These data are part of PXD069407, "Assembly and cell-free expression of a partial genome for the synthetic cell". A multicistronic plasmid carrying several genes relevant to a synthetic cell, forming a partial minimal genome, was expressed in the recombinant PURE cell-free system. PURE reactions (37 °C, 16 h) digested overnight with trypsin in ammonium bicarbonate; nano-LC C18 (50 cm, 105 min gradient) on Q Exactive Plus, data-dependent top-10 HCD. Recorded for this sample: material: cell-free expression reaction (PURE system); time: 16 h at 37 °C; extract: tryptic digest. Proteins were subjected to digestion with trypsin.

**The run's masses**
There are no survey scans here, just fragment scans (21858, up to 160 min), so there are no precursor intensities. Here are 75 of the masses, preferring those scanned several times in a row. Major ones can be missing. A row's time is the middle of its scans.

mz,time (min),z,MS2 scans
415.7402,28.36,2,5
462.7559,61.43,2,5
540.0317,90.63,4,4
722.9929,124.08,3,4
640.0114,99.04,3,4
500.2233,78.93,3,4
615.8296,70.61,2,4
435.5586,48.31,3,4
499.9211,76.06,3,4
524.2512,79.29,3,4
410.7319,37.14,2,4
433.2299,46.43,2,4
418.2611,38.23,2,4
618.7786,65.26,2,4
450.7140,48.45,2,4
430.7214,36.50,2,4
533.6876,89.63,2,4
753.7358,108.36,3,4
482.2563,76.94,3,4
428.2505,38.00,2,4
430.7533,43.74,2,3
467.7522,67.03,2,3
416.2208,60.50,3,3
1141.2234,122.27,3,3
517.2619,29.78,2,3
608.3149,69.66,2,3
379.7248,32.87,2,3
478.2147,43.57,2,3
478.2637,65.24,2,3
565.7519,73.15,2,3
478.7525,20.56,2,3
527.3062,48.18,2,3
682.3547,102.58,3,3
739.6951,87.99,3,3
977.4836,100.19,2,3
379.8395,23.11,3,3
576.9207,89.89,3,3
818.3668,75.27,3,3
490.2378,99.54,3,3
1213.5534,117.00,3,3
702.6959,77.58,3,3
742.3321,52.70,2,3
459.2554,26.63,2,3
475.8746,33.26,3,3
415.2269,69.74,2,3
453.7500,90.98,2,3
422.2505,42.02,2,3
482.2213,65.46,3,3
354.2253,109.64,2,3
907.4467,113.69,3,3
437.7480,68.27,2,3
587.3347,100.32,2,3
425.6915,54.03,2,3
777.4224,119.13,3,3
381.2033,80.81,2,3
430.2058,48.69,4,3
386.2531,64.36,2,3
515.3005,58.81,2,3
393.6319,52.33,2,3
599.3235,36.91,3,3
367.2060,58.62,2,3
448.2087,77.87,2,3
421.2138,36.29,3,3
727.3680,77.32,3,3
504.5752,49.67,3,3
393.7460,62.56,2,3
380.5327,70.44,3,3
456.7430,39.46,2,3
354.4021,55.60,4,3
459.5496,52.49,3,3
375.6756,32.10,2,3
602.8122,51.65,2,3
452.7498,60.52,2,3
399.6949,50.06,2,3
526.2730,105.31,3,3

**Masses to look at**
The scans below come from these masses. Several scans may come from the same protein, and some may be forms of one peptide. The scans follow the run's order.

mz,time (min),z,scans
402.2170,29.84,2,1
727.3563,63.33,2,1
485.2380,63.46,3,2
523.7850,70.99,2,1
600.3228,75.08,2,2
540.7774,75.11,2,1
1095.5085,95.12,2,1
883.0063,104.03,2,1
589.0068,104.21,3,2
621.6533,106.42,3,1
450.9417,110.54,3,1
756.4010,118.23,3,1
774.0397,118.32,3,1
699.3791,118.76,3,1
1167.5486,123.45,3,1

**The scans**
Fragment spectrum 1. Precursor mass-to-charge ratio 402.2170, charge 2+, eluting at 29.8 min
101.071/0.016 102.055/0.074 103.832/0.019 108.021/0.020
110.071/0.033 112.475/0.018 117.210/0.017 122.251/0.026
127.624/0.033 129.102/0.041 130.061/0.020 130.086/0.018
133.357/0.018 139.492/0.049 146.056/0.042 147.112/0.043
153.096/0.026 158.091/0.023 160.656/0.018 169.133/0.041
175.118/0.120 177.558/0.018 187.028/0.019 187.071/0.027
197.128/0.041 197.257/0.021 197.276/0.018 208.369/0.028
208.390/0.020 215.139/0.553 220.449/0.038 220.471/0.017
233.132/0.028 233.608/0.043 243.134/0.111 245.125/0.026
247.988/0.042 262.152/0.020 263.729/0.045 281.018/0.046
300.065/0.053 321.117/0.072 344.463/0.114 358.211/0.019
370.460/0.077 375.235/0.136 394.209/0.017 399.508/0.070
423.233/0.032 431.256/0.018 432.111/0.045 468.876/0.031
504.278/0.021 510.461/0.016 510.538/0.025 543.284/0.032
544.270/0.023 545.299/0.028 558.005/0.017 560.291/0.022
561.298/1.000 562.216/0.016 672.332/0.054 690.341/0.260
Fragment annotation: 175.118 -> y1 +R, 262.152 -> y2 +S, 375.235 -> y3 +I, 504.278 -> y4 +E, 561.298 -> y5 +G, 690.341 -> y6 +E, 243.134 -> b2 +IE, 158.091 -> y1-NH3, 245.125 -> y2-NH3, 358.211 -> y3-NH3, 543.284 -> y5-H2O, 544.270 -> y5-NH3, 672.332 -> y6-H2O, 215.139 -> a2, 187.071 -> EG internal, 102.055 -> Imm-E
Call: IEGEISR
Estimated confidence: confident

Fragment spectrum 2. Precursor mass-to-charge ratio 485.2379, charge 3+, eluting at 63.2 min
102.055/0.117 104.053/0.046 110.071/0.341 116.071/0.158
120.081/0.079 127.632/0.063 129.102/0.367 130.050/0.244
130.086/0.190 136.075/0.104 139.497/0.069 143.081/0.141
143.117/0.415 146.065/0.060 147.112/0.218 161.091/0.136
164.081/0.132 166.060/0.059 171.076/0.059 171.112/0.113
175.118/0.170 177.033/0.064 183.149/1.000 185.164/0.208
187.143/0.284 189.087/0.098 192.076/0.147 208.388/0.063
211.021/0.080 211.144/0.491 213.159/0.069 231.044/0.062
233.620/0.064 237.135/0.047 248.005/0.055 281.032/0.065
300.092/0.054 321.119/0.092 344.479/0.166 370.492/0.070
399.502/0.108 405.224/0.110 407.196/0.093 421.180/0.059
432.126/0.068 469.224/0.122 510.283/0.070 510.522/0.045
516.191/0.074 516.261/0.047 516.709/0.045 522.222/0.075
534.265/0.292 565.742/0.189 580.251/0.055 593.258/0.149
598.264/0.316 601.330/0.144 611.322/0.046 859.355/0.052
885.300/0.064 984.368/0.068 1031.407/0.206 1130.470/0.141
Fragment annotation: 147.112 -> y1 +K, 407.196 -> y3 +ME, 522.222 -> y4 +D, 593.258 -> y5 +A, 859.355 -> y7 +EH, 1031.407 -> y9 +GD, 1130.470 -> y10 +V, 565.742 -> y10^2, 211.144 -> b2 +IP, 129.102 -> y1-H2O, 130.086 -> y1-NH3, 421.180 -> y7-H2O^2, 183.149 -> a2, 102.055 -> Imm-E, 104.053 -> Imm-M, 110.071 -> Imm-H
Call: IPIVGDEHADMEK
Estimated confidence: confident

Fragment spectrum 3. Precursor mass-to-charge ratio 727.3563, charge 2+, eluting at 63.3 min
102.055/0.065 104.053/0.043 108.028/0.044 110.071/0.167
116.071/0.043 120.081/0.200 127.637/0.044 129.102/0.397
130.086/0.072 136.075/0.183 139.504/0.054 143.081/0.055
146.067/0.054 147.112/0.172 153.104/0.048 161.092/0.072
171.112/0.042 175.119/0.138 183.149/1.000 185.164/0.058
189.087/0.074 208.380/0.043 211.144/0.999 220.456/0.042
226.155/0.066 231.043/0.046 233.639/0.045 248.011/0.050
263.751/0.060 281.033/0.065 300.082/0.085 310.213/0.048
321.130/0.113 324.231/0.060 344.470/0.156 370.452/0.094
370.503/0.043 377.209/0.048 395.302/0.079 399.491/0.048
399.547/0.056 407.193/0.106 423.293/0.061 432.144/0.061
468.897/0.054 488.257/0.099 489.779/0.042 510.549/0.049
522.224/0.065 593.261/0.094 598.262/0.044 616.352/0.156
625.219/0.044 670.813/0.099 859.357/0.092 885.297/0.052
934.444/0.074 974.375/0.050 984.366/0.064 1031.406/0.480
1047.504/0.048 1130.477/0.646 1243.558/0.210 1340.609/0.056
The same neutral mass as scan 2, in a different charge state and at about the same time. Shared peaks include that scan's b2, y1, y3, y4, y5, y7, y9 and y10.
Fragment annotation: 147.112 -> y1 +K, 407.193 -> y3 +ME, 522.224 -> y4 +D, 593.261 -> y5 +A, 859.357 -> y7 +EH, 974.375 -> y8 +D, 1031.406 -> y9 +G, 1130.477 -> y10 +V, 1243.558 -> y11 +I, 1340.609 -> y12 +P, 670.813 -> y12^2, 211.144 -> b2 +IP, 324.231 -> b3 +I, 423.293 -> b4 +V, 1047.504 -> b10, 129.102 -> y1-H2O, 130.086 -> y1-NH3, 183.149 -> a2, 395.302 -> a4, 310.213 -> PIV internal, 102.055 -> Imm-E, 104.053 -> Imm-M, 110.071 -> Imm-H
Call: IPIVGDEHADMEK
Estimated confidence: confident

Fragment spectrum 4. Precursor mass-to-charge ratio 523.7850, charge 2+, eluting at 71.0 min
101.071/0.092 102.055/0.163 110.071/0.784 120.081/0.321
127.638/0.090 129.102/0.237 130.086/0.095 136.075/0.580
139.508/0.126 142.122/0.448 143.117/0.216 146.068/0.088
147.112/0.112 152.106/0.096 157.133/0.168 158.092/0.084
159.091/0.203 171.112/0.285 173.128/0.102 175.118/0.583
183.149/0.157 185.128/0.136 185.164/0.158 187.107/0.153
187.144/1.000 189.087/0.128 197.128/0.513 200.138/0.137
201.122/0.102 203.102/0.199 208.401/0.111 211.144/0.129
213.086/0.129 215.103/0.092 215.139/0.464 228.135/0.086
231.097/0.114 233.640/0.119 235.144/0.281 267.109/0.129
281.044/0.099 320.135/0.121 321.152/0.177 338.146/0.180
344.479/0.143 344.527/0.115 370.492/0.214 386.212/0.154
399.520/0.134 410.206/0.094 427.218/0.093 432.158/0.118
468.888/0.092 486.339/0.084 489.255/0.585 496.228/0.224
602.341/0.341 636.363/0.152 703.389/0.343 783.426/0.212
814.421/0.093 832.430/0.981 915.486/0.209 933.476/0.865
Fragment annotation: 175.118 -> y1 +R, 489.255 -> y3 +WQ, 602.341 -> y4 +I, 703.389 -> y5 +T, 832.430 -> y6 +E, 933.476 -> y7 +T, 215.139 -> b2 +IT, 158.092 -> y1-NH3, 814.421 -> y6-H2O, 197.128 -> b2-H2O, 427.218 -> b4-H2O, 187.144 -> a2, 203.102 -> TE-CO internal, 213.086 -> TE-H2O internal, 231.097 -> TE internal, 101.071 -> Imm-Q, 102.055 -> Imm-E, 159.091 -> Imm-W
Call: ITETIWQR
Estimated confidence: confident

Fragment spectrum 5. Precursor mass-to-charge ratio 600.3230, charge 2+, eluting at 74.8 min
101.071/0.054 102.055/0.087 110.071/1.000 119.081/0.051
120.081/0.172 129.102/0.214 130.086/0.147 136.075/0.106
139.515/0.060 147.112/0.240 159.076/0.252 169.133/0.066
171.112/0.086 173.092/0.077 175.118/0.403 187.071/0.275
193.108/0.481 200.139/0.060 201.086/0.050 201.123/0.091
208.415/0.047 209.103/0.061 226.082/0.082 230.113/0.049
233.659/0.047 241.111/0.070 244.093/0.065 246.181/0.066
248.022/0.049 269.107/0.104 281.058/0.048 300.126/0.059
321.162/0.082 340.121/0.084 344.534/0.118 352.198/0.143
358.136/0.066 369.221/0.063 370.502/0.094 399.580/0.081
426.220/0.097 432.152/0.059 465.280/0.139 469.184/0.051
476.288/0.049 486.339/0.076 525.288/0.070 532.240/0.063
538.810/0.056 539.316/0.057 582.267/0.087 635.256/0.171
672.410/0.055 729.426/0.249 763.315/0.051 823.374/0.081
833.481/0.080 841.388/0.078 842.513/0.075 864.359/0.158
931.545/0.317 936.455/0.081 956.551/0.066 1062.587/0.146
Fragment annotation: 175.118 -> y1 +R, 486.339 -> y4 +VVL, 672.410 -> y6 +AD, 729.426 -> y7 +G, 842.513 -> y8 +L, 956.551 -> y9 +N, 244.093 -> b2 +EN, 358.136 -> b3 +N, 226.082 -> b2-H2O, 340.121 -> b3-H2O, 102.055 -> a1
Call: ENNLGADVVLR
Estimated confidence: confident

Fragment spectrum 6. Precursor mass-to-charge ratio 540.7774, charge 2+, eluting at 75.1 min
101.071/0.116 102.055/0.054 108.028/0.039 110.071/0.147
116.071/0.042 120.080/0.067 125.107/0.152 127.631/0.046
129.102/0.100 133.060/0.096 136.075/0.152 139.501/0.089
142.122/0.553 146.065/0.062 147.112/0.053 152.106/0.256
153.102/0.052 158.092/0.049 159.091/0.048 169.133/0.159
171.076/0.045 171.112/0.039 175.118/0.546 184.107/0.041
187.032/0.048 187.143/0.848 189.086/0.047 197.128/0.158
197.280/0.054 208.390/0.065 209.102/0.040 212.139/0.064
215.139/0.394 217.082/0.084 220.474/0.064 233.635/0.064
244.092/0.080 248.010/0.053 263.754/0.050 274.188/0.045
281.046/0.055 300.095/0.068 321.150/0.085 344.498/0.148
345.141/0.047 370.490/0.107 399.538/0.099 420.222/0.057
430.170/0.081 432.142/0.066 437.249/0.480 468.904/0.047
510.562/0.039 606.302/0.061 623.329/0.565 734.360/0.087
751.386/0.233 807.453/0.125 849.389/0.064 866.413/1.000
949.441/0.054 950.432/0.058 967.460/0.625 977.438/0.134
Fragment annotation: 175.118 -> y1 +R, 274.188 -> y2 +V, 437.249 -> y3 +Y, 623.329 -> y4 +W, 751.386 -> y5 +Q, 866.413 -> y6 +D, 967.460 -> y7 +T, 215.139 -> b2 +LT, 158.092 -> y1-NH3, 420.222 -> y3-NH3, 606.302 -> y4-NH3, 734.360 -> y5-NH3, 849.389 -> y6-NH3, 949.441 -> y7-H2O, 950.432 -> y7-NH3, 197.128 -> b2-H2O, 187.143 -> a2, 189.086 -> TD-CO internal, 217.082 -> TD internal, 244.092 -> DQ internal, 345.141 -> TDQ internal, 430.170 -> DQW internal, 101.071 -> Imm-Q, 136.075 -> Imm-Y, 159.091 -> Imm-W
Call: LTDQWYVR
Estimated confidence: confident

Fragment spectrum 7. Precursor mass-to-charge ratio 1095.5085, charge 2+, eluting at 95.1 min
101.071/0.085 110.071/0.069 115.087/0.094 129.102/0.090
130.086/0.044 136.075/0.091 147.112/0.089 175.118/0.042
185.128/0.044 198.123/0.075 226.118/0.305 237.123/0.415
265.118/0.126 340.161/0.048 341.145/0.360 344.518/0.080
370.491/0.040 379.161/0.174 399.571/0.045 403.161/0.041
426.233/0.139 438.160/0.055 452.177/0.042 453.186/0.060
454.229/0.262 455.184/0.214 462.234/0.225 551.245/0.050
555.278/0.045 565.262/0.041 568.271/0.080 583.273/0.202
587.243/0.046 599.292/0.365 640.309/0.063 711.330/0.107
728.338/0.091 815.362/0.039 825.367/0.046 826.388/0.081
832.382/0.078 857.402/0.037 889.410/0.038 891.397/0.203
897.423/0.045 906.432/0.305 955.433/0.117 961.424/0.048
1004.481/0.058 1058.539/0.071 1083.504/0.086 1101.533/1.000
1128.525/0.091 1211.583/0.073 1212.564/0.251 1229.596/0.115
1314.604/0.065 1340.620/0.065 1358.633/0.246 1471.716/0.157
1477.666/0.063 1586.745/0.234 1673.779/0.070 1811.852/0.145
Fragment annotation: 147.112 -> y1 +K, 462.234 -> y3 +WE, 599.292 -> y4 +H, 728.338 -> y5 +E, 891.397 -> y6 +Y, 1004.481 -> y7 +L, 1101.533 -> y8 +P, 1229.596 -> y9 +Q, 1358.633 -> y10 +E, 1471.716 -> y11 +I, 1586.745 -> y12 +D, 1811.852 -> y14 +PQ, 906.432 -> y14^2, 265.118 -> b2 +TY, 379.161 -> b3 +N, 832.382 -> b7, 961.424 -> b8 +E, 129.102 -> y1-H2O, 130.086 -> y1-NH3, 1211.583 -> y9-H2O, 1212.564 -> y9-NH3, 1340.620 -> y10-H2O, 897.423 -> y14-H2O^2, 587.243 -> b5-NH3, 815.362 -> b7-NH3, 237.123 -> a2, 198.123 -> PQ-CO internal, 226.118 -> PQ internal, 340.161 -> NPQ internal, 341.145 -> PQD internal, 453.186 -> EHW internal, 454.229 -> PQDI internal, 455.184 -> NPQD internal, 583.273 -> PQDIE internal, 640.309 -> PLYEH internal, 711.330 -> PQDIEQ internal, 826.388 -> PLYEHW internal, 101.071 -> Imm-Q, 110.071 -> Imm-H, 136.075 -> Imm-Y
Call: TYNPQDIEQPLYEHWEK
Estimated confidence: confident

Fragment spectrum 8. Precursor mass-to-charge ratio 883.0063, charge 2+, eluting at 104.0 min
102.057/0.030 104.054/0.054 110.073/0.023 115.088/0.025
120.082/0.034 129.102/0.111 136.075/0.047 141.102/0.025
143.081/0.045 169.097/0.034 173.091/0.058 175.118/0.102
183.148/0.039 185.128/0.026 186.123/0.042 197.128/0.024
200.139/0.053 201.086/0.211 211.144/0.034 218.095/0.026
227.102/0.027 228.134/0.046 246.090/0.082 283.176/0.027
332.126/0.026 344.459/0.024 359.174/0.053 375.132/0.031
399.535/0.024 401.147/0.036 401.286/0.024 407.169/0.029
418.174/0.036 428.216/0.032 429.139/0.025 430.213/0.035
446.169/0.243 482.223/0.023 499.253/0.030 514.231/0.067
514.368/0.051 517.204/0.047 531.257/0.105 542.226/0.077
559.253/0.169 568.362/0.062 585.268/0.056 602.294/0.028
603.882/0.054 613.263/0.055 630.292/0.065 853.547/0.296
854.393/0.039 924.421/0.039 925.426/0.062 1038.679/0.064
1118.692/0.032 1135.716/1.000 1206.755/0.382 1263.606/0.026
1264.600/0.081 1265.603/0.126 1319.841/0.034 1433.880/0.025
Fragment annotation: 175.118 -> y1 +R, 401.286 -> y3 +LL, 514.368 -> y4 +L, 853.547 -> y7 +PLE, 1135.716 -> y10 +PGK, 568.362 -> y10^2, 1206.755 -> y11 +A, 603.882 -> y11^2, 1319.841 -> y12 +I, 1433.880 -> y13 +N, 201.086 -> b2 +AE, 332.126 -> b3 +M, 446.169 -> b4 +N, 559.253 -> b5 +I, 630.292 -> b6 +A, 1118.692 -> y10-NH3, 429.139 -> b4-NH3, 542.226 -> b5-NH3, 613.263 -> b6-NH3, 173.091 -> a2, 418.174 -> a4, 531.257 -> a5, 602.294 -> a6, 141.102 -> AP-CO internal, 169.097 -> AP internal, 183.148 -> PL-CO internal, 185.128 -> IA internal, 186.123 -> GK internal, 200.139 -> NI-CO internal, 211.144 -> PL internal, 218.095 -> MN-CO internal, 228.134 -> NI internal, 246.090 -> MN internal, 283.176 -> PGK internal, 359.174 -> MNI internal, 375.132 -> EMN internal, 430.213 -> MNIA internal, 104.054 -> Imm-M
Call: AEMNIAPGKPLELLLR
Estimated confidence: confident

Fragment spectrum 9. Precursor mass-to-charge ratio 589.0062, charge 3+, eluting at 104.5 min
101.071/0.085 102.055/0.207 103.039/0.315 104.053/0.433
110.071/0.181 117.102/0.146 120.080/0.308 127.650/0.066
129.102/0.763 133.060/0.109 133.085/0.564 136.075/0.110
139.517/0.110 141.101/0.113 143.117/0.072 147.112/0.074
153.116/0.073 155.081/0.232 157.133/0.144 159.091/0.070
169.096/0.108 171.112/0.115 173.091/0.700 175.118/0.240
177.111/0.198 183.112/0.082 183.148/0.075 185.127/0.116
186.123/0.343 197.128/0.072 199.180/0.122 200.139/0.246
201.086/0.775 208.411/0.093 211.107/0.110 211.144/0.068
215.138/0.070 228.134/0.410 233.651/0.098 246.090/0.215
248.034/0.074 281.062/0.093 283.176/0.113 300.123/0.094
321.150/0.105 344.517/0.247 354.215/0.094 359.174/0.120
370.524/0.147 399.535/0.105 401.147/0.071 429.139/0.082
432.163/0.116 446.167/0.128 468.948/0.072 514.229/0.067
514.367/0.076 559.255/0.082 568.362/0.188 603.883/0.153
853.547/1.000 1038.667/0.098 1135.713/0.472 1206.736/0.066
The same neutral mass as scan 8, in a different charge state and at about the same time. Shared peaks include that scan's b5, y1, y4, y7, y10, y10^2, y11 and y11^2.
Fragment annotation: 175.118 -> y1 +R, 514.367 -> y4 +LLL, 853.547 -> y7 +PLE, 1038.667 -> y9 +GK, 1135.713 -> y10 +P, 568.362 -> y10^2, 1206.736 -> y11 +A, 603.883 -> y11^2, 201.086 -> b2 +AE, 446.167 -> b4 +MN, 559.255 -> b5 +I, 429.139 -> b4-NH3, 173.091 -> a2, 283.176 -> PGK internal, 359.174 -> MNI internal, 102.055 -> Imm-E, 104.053 -> Imm-M
Call: AEMNIAPGKPLELLLR
Estimated confidence: confident

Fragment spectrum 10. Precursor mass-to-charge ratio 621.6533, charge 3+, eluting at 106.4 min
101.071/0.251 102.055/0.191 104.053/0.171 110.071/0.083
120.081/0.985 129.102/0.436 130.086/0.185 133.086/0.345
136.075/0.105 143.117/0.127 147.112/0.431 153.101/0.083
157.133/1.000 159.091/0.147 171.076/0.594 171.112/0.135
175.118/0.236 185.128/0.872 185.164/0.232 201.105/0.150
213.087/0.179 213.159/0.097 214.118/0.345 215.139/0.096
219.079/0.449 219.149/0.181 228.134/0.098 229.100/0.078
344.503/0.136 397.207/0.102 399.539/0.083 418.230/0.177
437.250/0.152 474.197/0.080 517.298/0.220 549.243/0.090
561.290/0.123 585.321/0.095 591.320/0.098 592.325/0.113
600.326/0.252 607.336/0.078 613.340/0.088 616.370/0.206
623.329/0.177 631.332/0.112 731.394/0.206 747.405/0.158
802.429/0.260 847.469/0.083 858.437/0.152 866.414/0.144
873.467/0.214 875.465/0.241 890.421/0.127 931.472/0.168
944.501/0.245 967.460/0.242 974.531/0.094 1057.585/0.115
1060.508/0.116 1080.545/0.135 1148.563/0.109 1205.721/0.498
Relative to scan 6, this peptide measures about 782.40 Da heavier. Shared peaks include that scan's y1, y3, y4, y6 and y7.
Fragment annotation: 175.118 -> y1 +R, 437.250 -> y3 +YV, 623.329 -> y4 +W, 866.414 -> y6 +DQ, 967.460 -> y7 +T, 1080.545 -> y8 +L, 214.118 -> b3 +GGV, 101.071 -> Imm-Q, 102.055 -> Imm-E, 104.053 -> Imm-M, 136.075 -> Imm-Y, 159.091 -> Imm-W
Call: GGVVIEPMLTDQWYVR
Estimated confidence: probable

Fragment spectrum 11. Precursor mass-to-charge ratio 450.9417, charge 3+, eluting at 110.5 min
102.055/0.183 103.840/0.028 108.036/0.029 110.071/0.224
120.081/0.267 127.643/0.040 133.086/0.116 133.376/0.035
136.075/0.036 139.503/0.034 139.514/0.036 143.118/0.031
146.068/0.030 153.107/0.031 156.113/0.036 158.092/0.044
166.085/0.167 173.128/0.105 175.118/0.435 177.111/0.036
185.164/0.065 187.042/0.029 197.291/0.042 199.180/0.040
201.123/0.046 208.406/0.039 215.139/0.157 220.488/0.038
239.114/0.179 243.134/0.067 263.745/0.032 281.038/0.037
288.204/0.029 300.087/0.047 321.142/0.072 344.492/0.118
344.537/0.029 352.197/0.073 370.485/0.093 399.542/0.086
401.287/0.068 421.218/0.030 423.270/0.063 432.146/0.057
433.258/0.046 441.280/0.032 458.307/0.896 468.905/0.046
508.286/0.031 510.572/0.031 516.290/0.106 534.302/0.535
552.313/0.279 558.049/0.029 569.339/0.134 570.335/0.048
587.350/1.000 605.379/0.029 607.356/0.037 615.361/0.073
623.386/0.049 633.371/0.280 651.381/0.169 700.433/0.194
Fragment annotation: 175.118 -> y1 +R, 288.204 -> y2 +L, 401.287 -> y3 +L, 458.307 -> y4 +G, 587.350 -> y5 +E, 700.433 -> y6 +L, 239.114 -> b2 +HT, 352.197 -> b3 +L, 552.313 -> b5 +VT, 651.381 -> b6 +V, 158.092 -> y1-NH3, 441.280 -> y4-NH3, 569.339 -> y5-H2O, 433.258 -> b4-H2O, 534.302 -> b5-H2O, 633.371 -> b6-H2O, 623.386 -> a6, 173.128 -> VT-CO internal, 201.123 -> VT internal, 215.139 -> TL internal, 243.134 -> LE internal, 102.055 -> Imm-E, 110.071 -> Imm-H
Call: HTLVTVLEGLLR
Estimated confidence: confident

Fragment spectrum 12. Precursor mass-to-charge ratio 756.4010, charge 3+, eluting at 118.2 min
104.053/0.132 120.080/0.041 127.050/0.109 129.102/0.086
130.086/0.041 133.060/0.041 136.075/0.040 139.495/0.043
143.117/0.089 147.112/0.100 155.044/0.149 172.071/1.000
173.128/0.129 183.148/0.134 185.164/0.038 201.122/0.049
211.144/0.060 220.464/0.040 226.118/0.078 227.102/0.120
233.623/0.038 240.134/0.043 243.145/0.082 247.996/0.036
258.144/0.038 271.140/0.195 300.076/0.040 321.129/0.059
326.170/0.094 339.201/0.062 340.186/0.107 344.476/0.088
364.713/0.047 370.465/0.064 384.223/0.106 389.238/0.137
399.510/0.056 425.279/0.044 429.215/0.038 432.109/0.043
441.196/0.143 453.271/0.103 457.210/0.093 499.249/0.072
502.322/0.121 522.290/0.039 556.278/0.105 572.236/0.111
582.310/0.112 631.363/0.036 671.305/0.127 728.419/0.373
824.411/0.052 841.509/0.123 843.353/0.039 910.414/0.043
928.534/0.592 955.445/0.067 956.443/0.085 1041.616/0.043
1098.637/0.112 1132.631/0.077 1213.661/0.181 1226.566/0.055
Fragment annotation: 147.112 -> y1 +K, 389.238 -> y3 +LE, 502.322 -> y4 +L, 631.363 -> y5 +E, 728.419 -> y6 +P, 364.713 -> y6^2, 841.509 -> y7 +L, 928.534 -> y8 +S, 1041.616 -> y9 +I, 1098.637 -> y10 +G, 1213.661 -> y11 +D, 172.071 -> b2 +GN, 271.140 -> b3 +V, 384.223 -> b4 +I, 499.249 -> b5 +D, 824.411 -> b8 +PLD, 955.445 -> b9 +M, 1226.566 -> b12 +VDG, 129.102 -> y1-H2O, 130.086 -> y1-NH3, 258.144 -> y2-H2O, 155.044 -> b2-NH3, 243.145 -> a3, 173.128 -> IS-CO internal, 183.148 -> PL-CO internal, 201.122 -> IS internal, 211.144 -> PL internal, 227.102 -> PE internal, 326.170 -> IDP internal, 340.186 -> LPE internal, 441.196 -> DPLD internal, 453.271 -> LPEL internal, 457.210 -> PLDM internal, 556.278 -> PLDMV internal, 582.310 -> PELLE internal, 671.305 -> PLDMVD internal, 104.053 -> Imm-M
Call: GNVIDPLDMVDGISLPELLEK
Estimated confidence: confident

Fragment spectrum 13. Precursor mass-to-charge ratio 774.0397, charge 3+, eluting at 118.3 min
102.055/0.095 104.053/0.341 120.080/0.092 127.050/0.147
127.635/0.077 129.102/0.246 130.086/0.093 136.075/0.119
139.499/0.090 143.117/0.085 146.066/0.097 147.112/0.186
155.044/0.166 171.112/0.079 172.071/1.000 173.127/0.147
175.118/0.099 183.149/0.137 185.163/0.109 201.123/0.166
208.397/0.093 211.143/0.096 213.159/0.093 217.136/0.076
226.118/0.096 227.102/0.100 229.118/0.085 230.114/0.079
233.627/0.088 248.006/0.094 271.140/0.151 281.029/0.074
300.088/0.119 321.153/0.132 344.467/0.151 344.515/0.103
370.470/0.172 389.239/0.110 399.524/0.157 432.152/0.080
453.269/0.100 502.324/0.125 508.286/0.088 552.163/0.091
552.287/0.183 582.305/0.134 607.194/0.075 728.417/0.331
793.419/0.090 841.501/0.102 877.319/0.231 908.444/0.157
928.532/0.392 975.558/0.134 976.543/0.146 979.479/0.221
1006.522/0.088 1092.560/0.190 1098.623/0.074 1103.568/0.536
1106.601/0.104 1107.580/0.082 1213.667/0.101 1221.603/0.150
Relative to scan 12, this peptide measures about 52.92 Da heavier. The peaks in common include that scan's y1, y3, y4, y6, y7, y8, y10 and y11. Shifted by that mass: that scan's b5 to 552.163, b8 to 877.319.
Fragment annotation: 147.112 -> y1 +K, 389.239 -> y3 +LE, 502.324 -> y4 +L, 728.417 -> y6 +PE, 841.501 -> y7 +L, 928.532 -> y8 +S, 1098.623 -> y10 +GI, 1213.667 -> y11 +D, 172.071 -> b2 +GN, 271.140 -> b3 +V, 552.163 -> b5 +ID(fe), 877.319 -> b8 +PLD, 129.102 -> y1-H2O, 130.086 -> y1-NH3, 155.044 -> b2-NH3, 453.269 -> LPEL internal, 102.055 -> Imm-E, 104.053 -> Imm-M
Call: GNVIDPLDMVDGISLPELLEK and an iron(III) ion in place of three protons (+52.911 Da), position not fixed by the fragments
Estimated confidence: probable

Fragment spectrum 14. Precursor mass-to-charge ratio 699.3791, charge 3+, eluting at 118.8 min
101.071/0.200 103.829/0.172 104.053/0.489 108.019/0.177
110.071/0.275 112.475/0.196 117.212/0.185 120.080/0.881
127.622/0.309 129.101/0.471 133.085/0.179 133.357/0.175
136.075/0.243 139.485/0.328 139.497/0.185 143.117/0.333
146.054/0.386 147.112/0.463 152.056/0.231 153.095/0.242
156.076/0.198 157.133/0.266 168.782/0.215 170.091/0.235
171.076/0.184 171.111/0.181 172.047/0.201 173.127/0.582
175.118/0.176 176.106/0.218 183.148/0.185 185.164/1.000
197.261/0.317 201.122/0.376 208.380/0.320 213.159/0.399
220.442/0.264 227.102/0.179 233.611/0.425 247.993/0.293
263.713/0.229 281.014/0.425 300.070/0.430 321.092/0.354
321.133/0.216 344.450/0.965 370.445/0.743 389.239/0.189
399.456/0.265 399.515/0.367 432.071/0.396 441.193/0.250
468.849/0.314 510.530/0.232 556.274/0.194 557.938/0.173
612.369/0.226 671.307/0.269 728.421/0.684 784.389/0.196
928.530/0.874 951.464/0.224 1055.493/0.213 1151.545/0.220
Relative to scan 12, this peptide measures about 171.07 Da lighter. Recurring here: scan 12's y1, y3, y6 and y8. Shifted by that mass: that scan's b4 to 213.159 (b2 here), b9 to 784.389 (b7 here), b12 to 1055.493 (b10 here).
Fragment annotation: 147.112 -> y1 +K, 389.239 -> y3 +LE, 728.421 -> y6 +PEL, 928.530 -> y8 +SL, 213.159 -> b2 +VI, 784.389 -> b7, 1055.493 -> b10 +VDG, 129.101 -> y1-H2O, 185.164 -> a2, 441.193 -> DPLD internal, 556.274 -> PLDMV internal, 671.307 -> PLDMVD internal, 104.053 -> Imm-M
Call: VIDPLDMVDGISLPELLEK
Estimated confidence: probable

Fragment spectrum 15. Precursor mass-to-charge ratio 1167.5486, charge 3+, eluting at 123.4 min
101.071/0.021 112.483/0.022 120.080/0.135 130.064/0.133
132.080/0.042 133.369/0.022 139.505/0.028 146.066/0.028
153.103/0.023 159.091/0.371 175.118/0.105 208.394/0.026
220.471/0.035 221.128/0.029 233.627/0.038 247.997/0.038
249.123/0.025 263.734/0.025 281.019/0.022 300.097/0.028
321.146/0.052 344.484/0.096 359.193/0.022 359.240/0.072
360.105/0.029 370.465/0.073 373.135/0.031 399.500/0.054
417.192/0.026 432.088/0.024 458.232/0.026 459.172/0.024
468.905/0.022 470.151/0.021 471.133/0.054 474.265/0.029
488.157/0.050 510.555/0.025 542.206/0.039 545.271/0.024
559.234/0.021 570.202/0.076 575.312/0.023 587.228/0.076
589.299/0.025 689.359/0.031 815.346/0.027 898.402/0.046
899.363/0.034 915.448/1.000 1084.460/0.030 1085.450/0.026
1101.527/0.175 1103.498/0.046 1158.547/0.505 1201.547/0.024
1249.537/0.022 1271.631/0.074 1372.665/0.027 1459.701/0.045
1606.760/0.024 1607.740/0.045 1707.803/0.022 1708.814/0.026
Fragment annotation: 175.118 -> y1 +R, 359.240 -> y3 +AL, 474.265 -> y4 +D, 575.312 -> y5 +T, 689.359 -> y6 +N, 915.448 -> y8 +PE, 458.232 -> y8^2, 1101.527 -> y9 +W, 1158.547 -> y10 +G, 1271.631 -> y11 +L, 1372.665 -> y12 +T, 1459.701 -> y13 +S, 1606.760 -> y14 +F, 1707.803 -> y15 +T, 373.135 -> b3 +QDE, 488.157 -> b4 +D, 587.228 -> b5 +V, 815.346 -> b7 +LD, 1249.537 -> b10 +TWF, 1607.740 -> b14, 470.151 -> b4-H2O, 471.133 -> b4-NH3, 570.202 -> b5-NH3, 899.363 -> b8-NH3, 1084.460 -> b9-H2O, 1085.450 -> b9-NH3, 101.071 -> a1, 559.234 -> a5, 221.128 -> TF-CO internal, 249.123 -> TF internal, 359.193 -> SSAL internal, 360.105 -> DED internal, 459.172 -> DEDV internal, 120.080 -> Imm-F, 159.091 -> Imm-W, 1708.814 -> y15 isotope
Call: QDEDVLDTWFSSALWTFSTLGWPENTDALR
Estimated confidence: confident

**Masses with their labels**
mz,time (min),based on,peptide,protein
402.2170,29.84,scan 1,IEGEISR,valS (or a close relative)
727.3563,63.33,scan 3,IPIVGDEHADMEK,valS
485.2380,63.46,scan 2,IPIVGDEHADMEK,valS
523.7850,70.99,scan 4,ITETIWQR,valS
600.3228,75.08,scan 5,ENNLGADVVLR,valS
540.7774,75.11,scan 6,LTDQWYVR,valS
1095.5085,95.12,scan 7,TYNPQDIEQPLYEHWEK,valS
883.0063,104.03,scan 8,AEMNIAPGKPLELLLR,valS
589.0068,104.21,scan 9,AEMNIAPGKPLELLLR,valS
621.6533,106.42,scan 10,GGVVIEPMLTDQWYVR,valS
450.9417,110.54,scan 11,HTLVTVLEGLLR,valS
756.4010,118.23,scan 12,GNVIDPLDMVDGISLPELLEK,valS
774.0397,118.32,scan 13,GNVIDPLDMVDGISLPELLEK with an iron(III) ion in place of three protons (+52.911 Da) (unlocalised),valS
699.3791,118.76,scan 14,VIDPLDMVDGISLPELLEK,valS
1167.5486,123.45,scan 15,QDEDVLDTWFSSALWTFSTLGWPENTDALR,valS

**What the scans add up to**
- Scans 1, 2, 3, 4, 5, 6, 7, 8, 9, 10, 11, 12, 13, 14 and 15: 12 peptides of Valine--tRNA ligase (valS, P07118, Escherichia coli). These scans cover residues 4-20, 259-271, 370-385, 457-497, 560-580, 737-748, 757-764, 812-827 and 899-905 of its 951 residues. 1 of the peptides could also come from a close relative.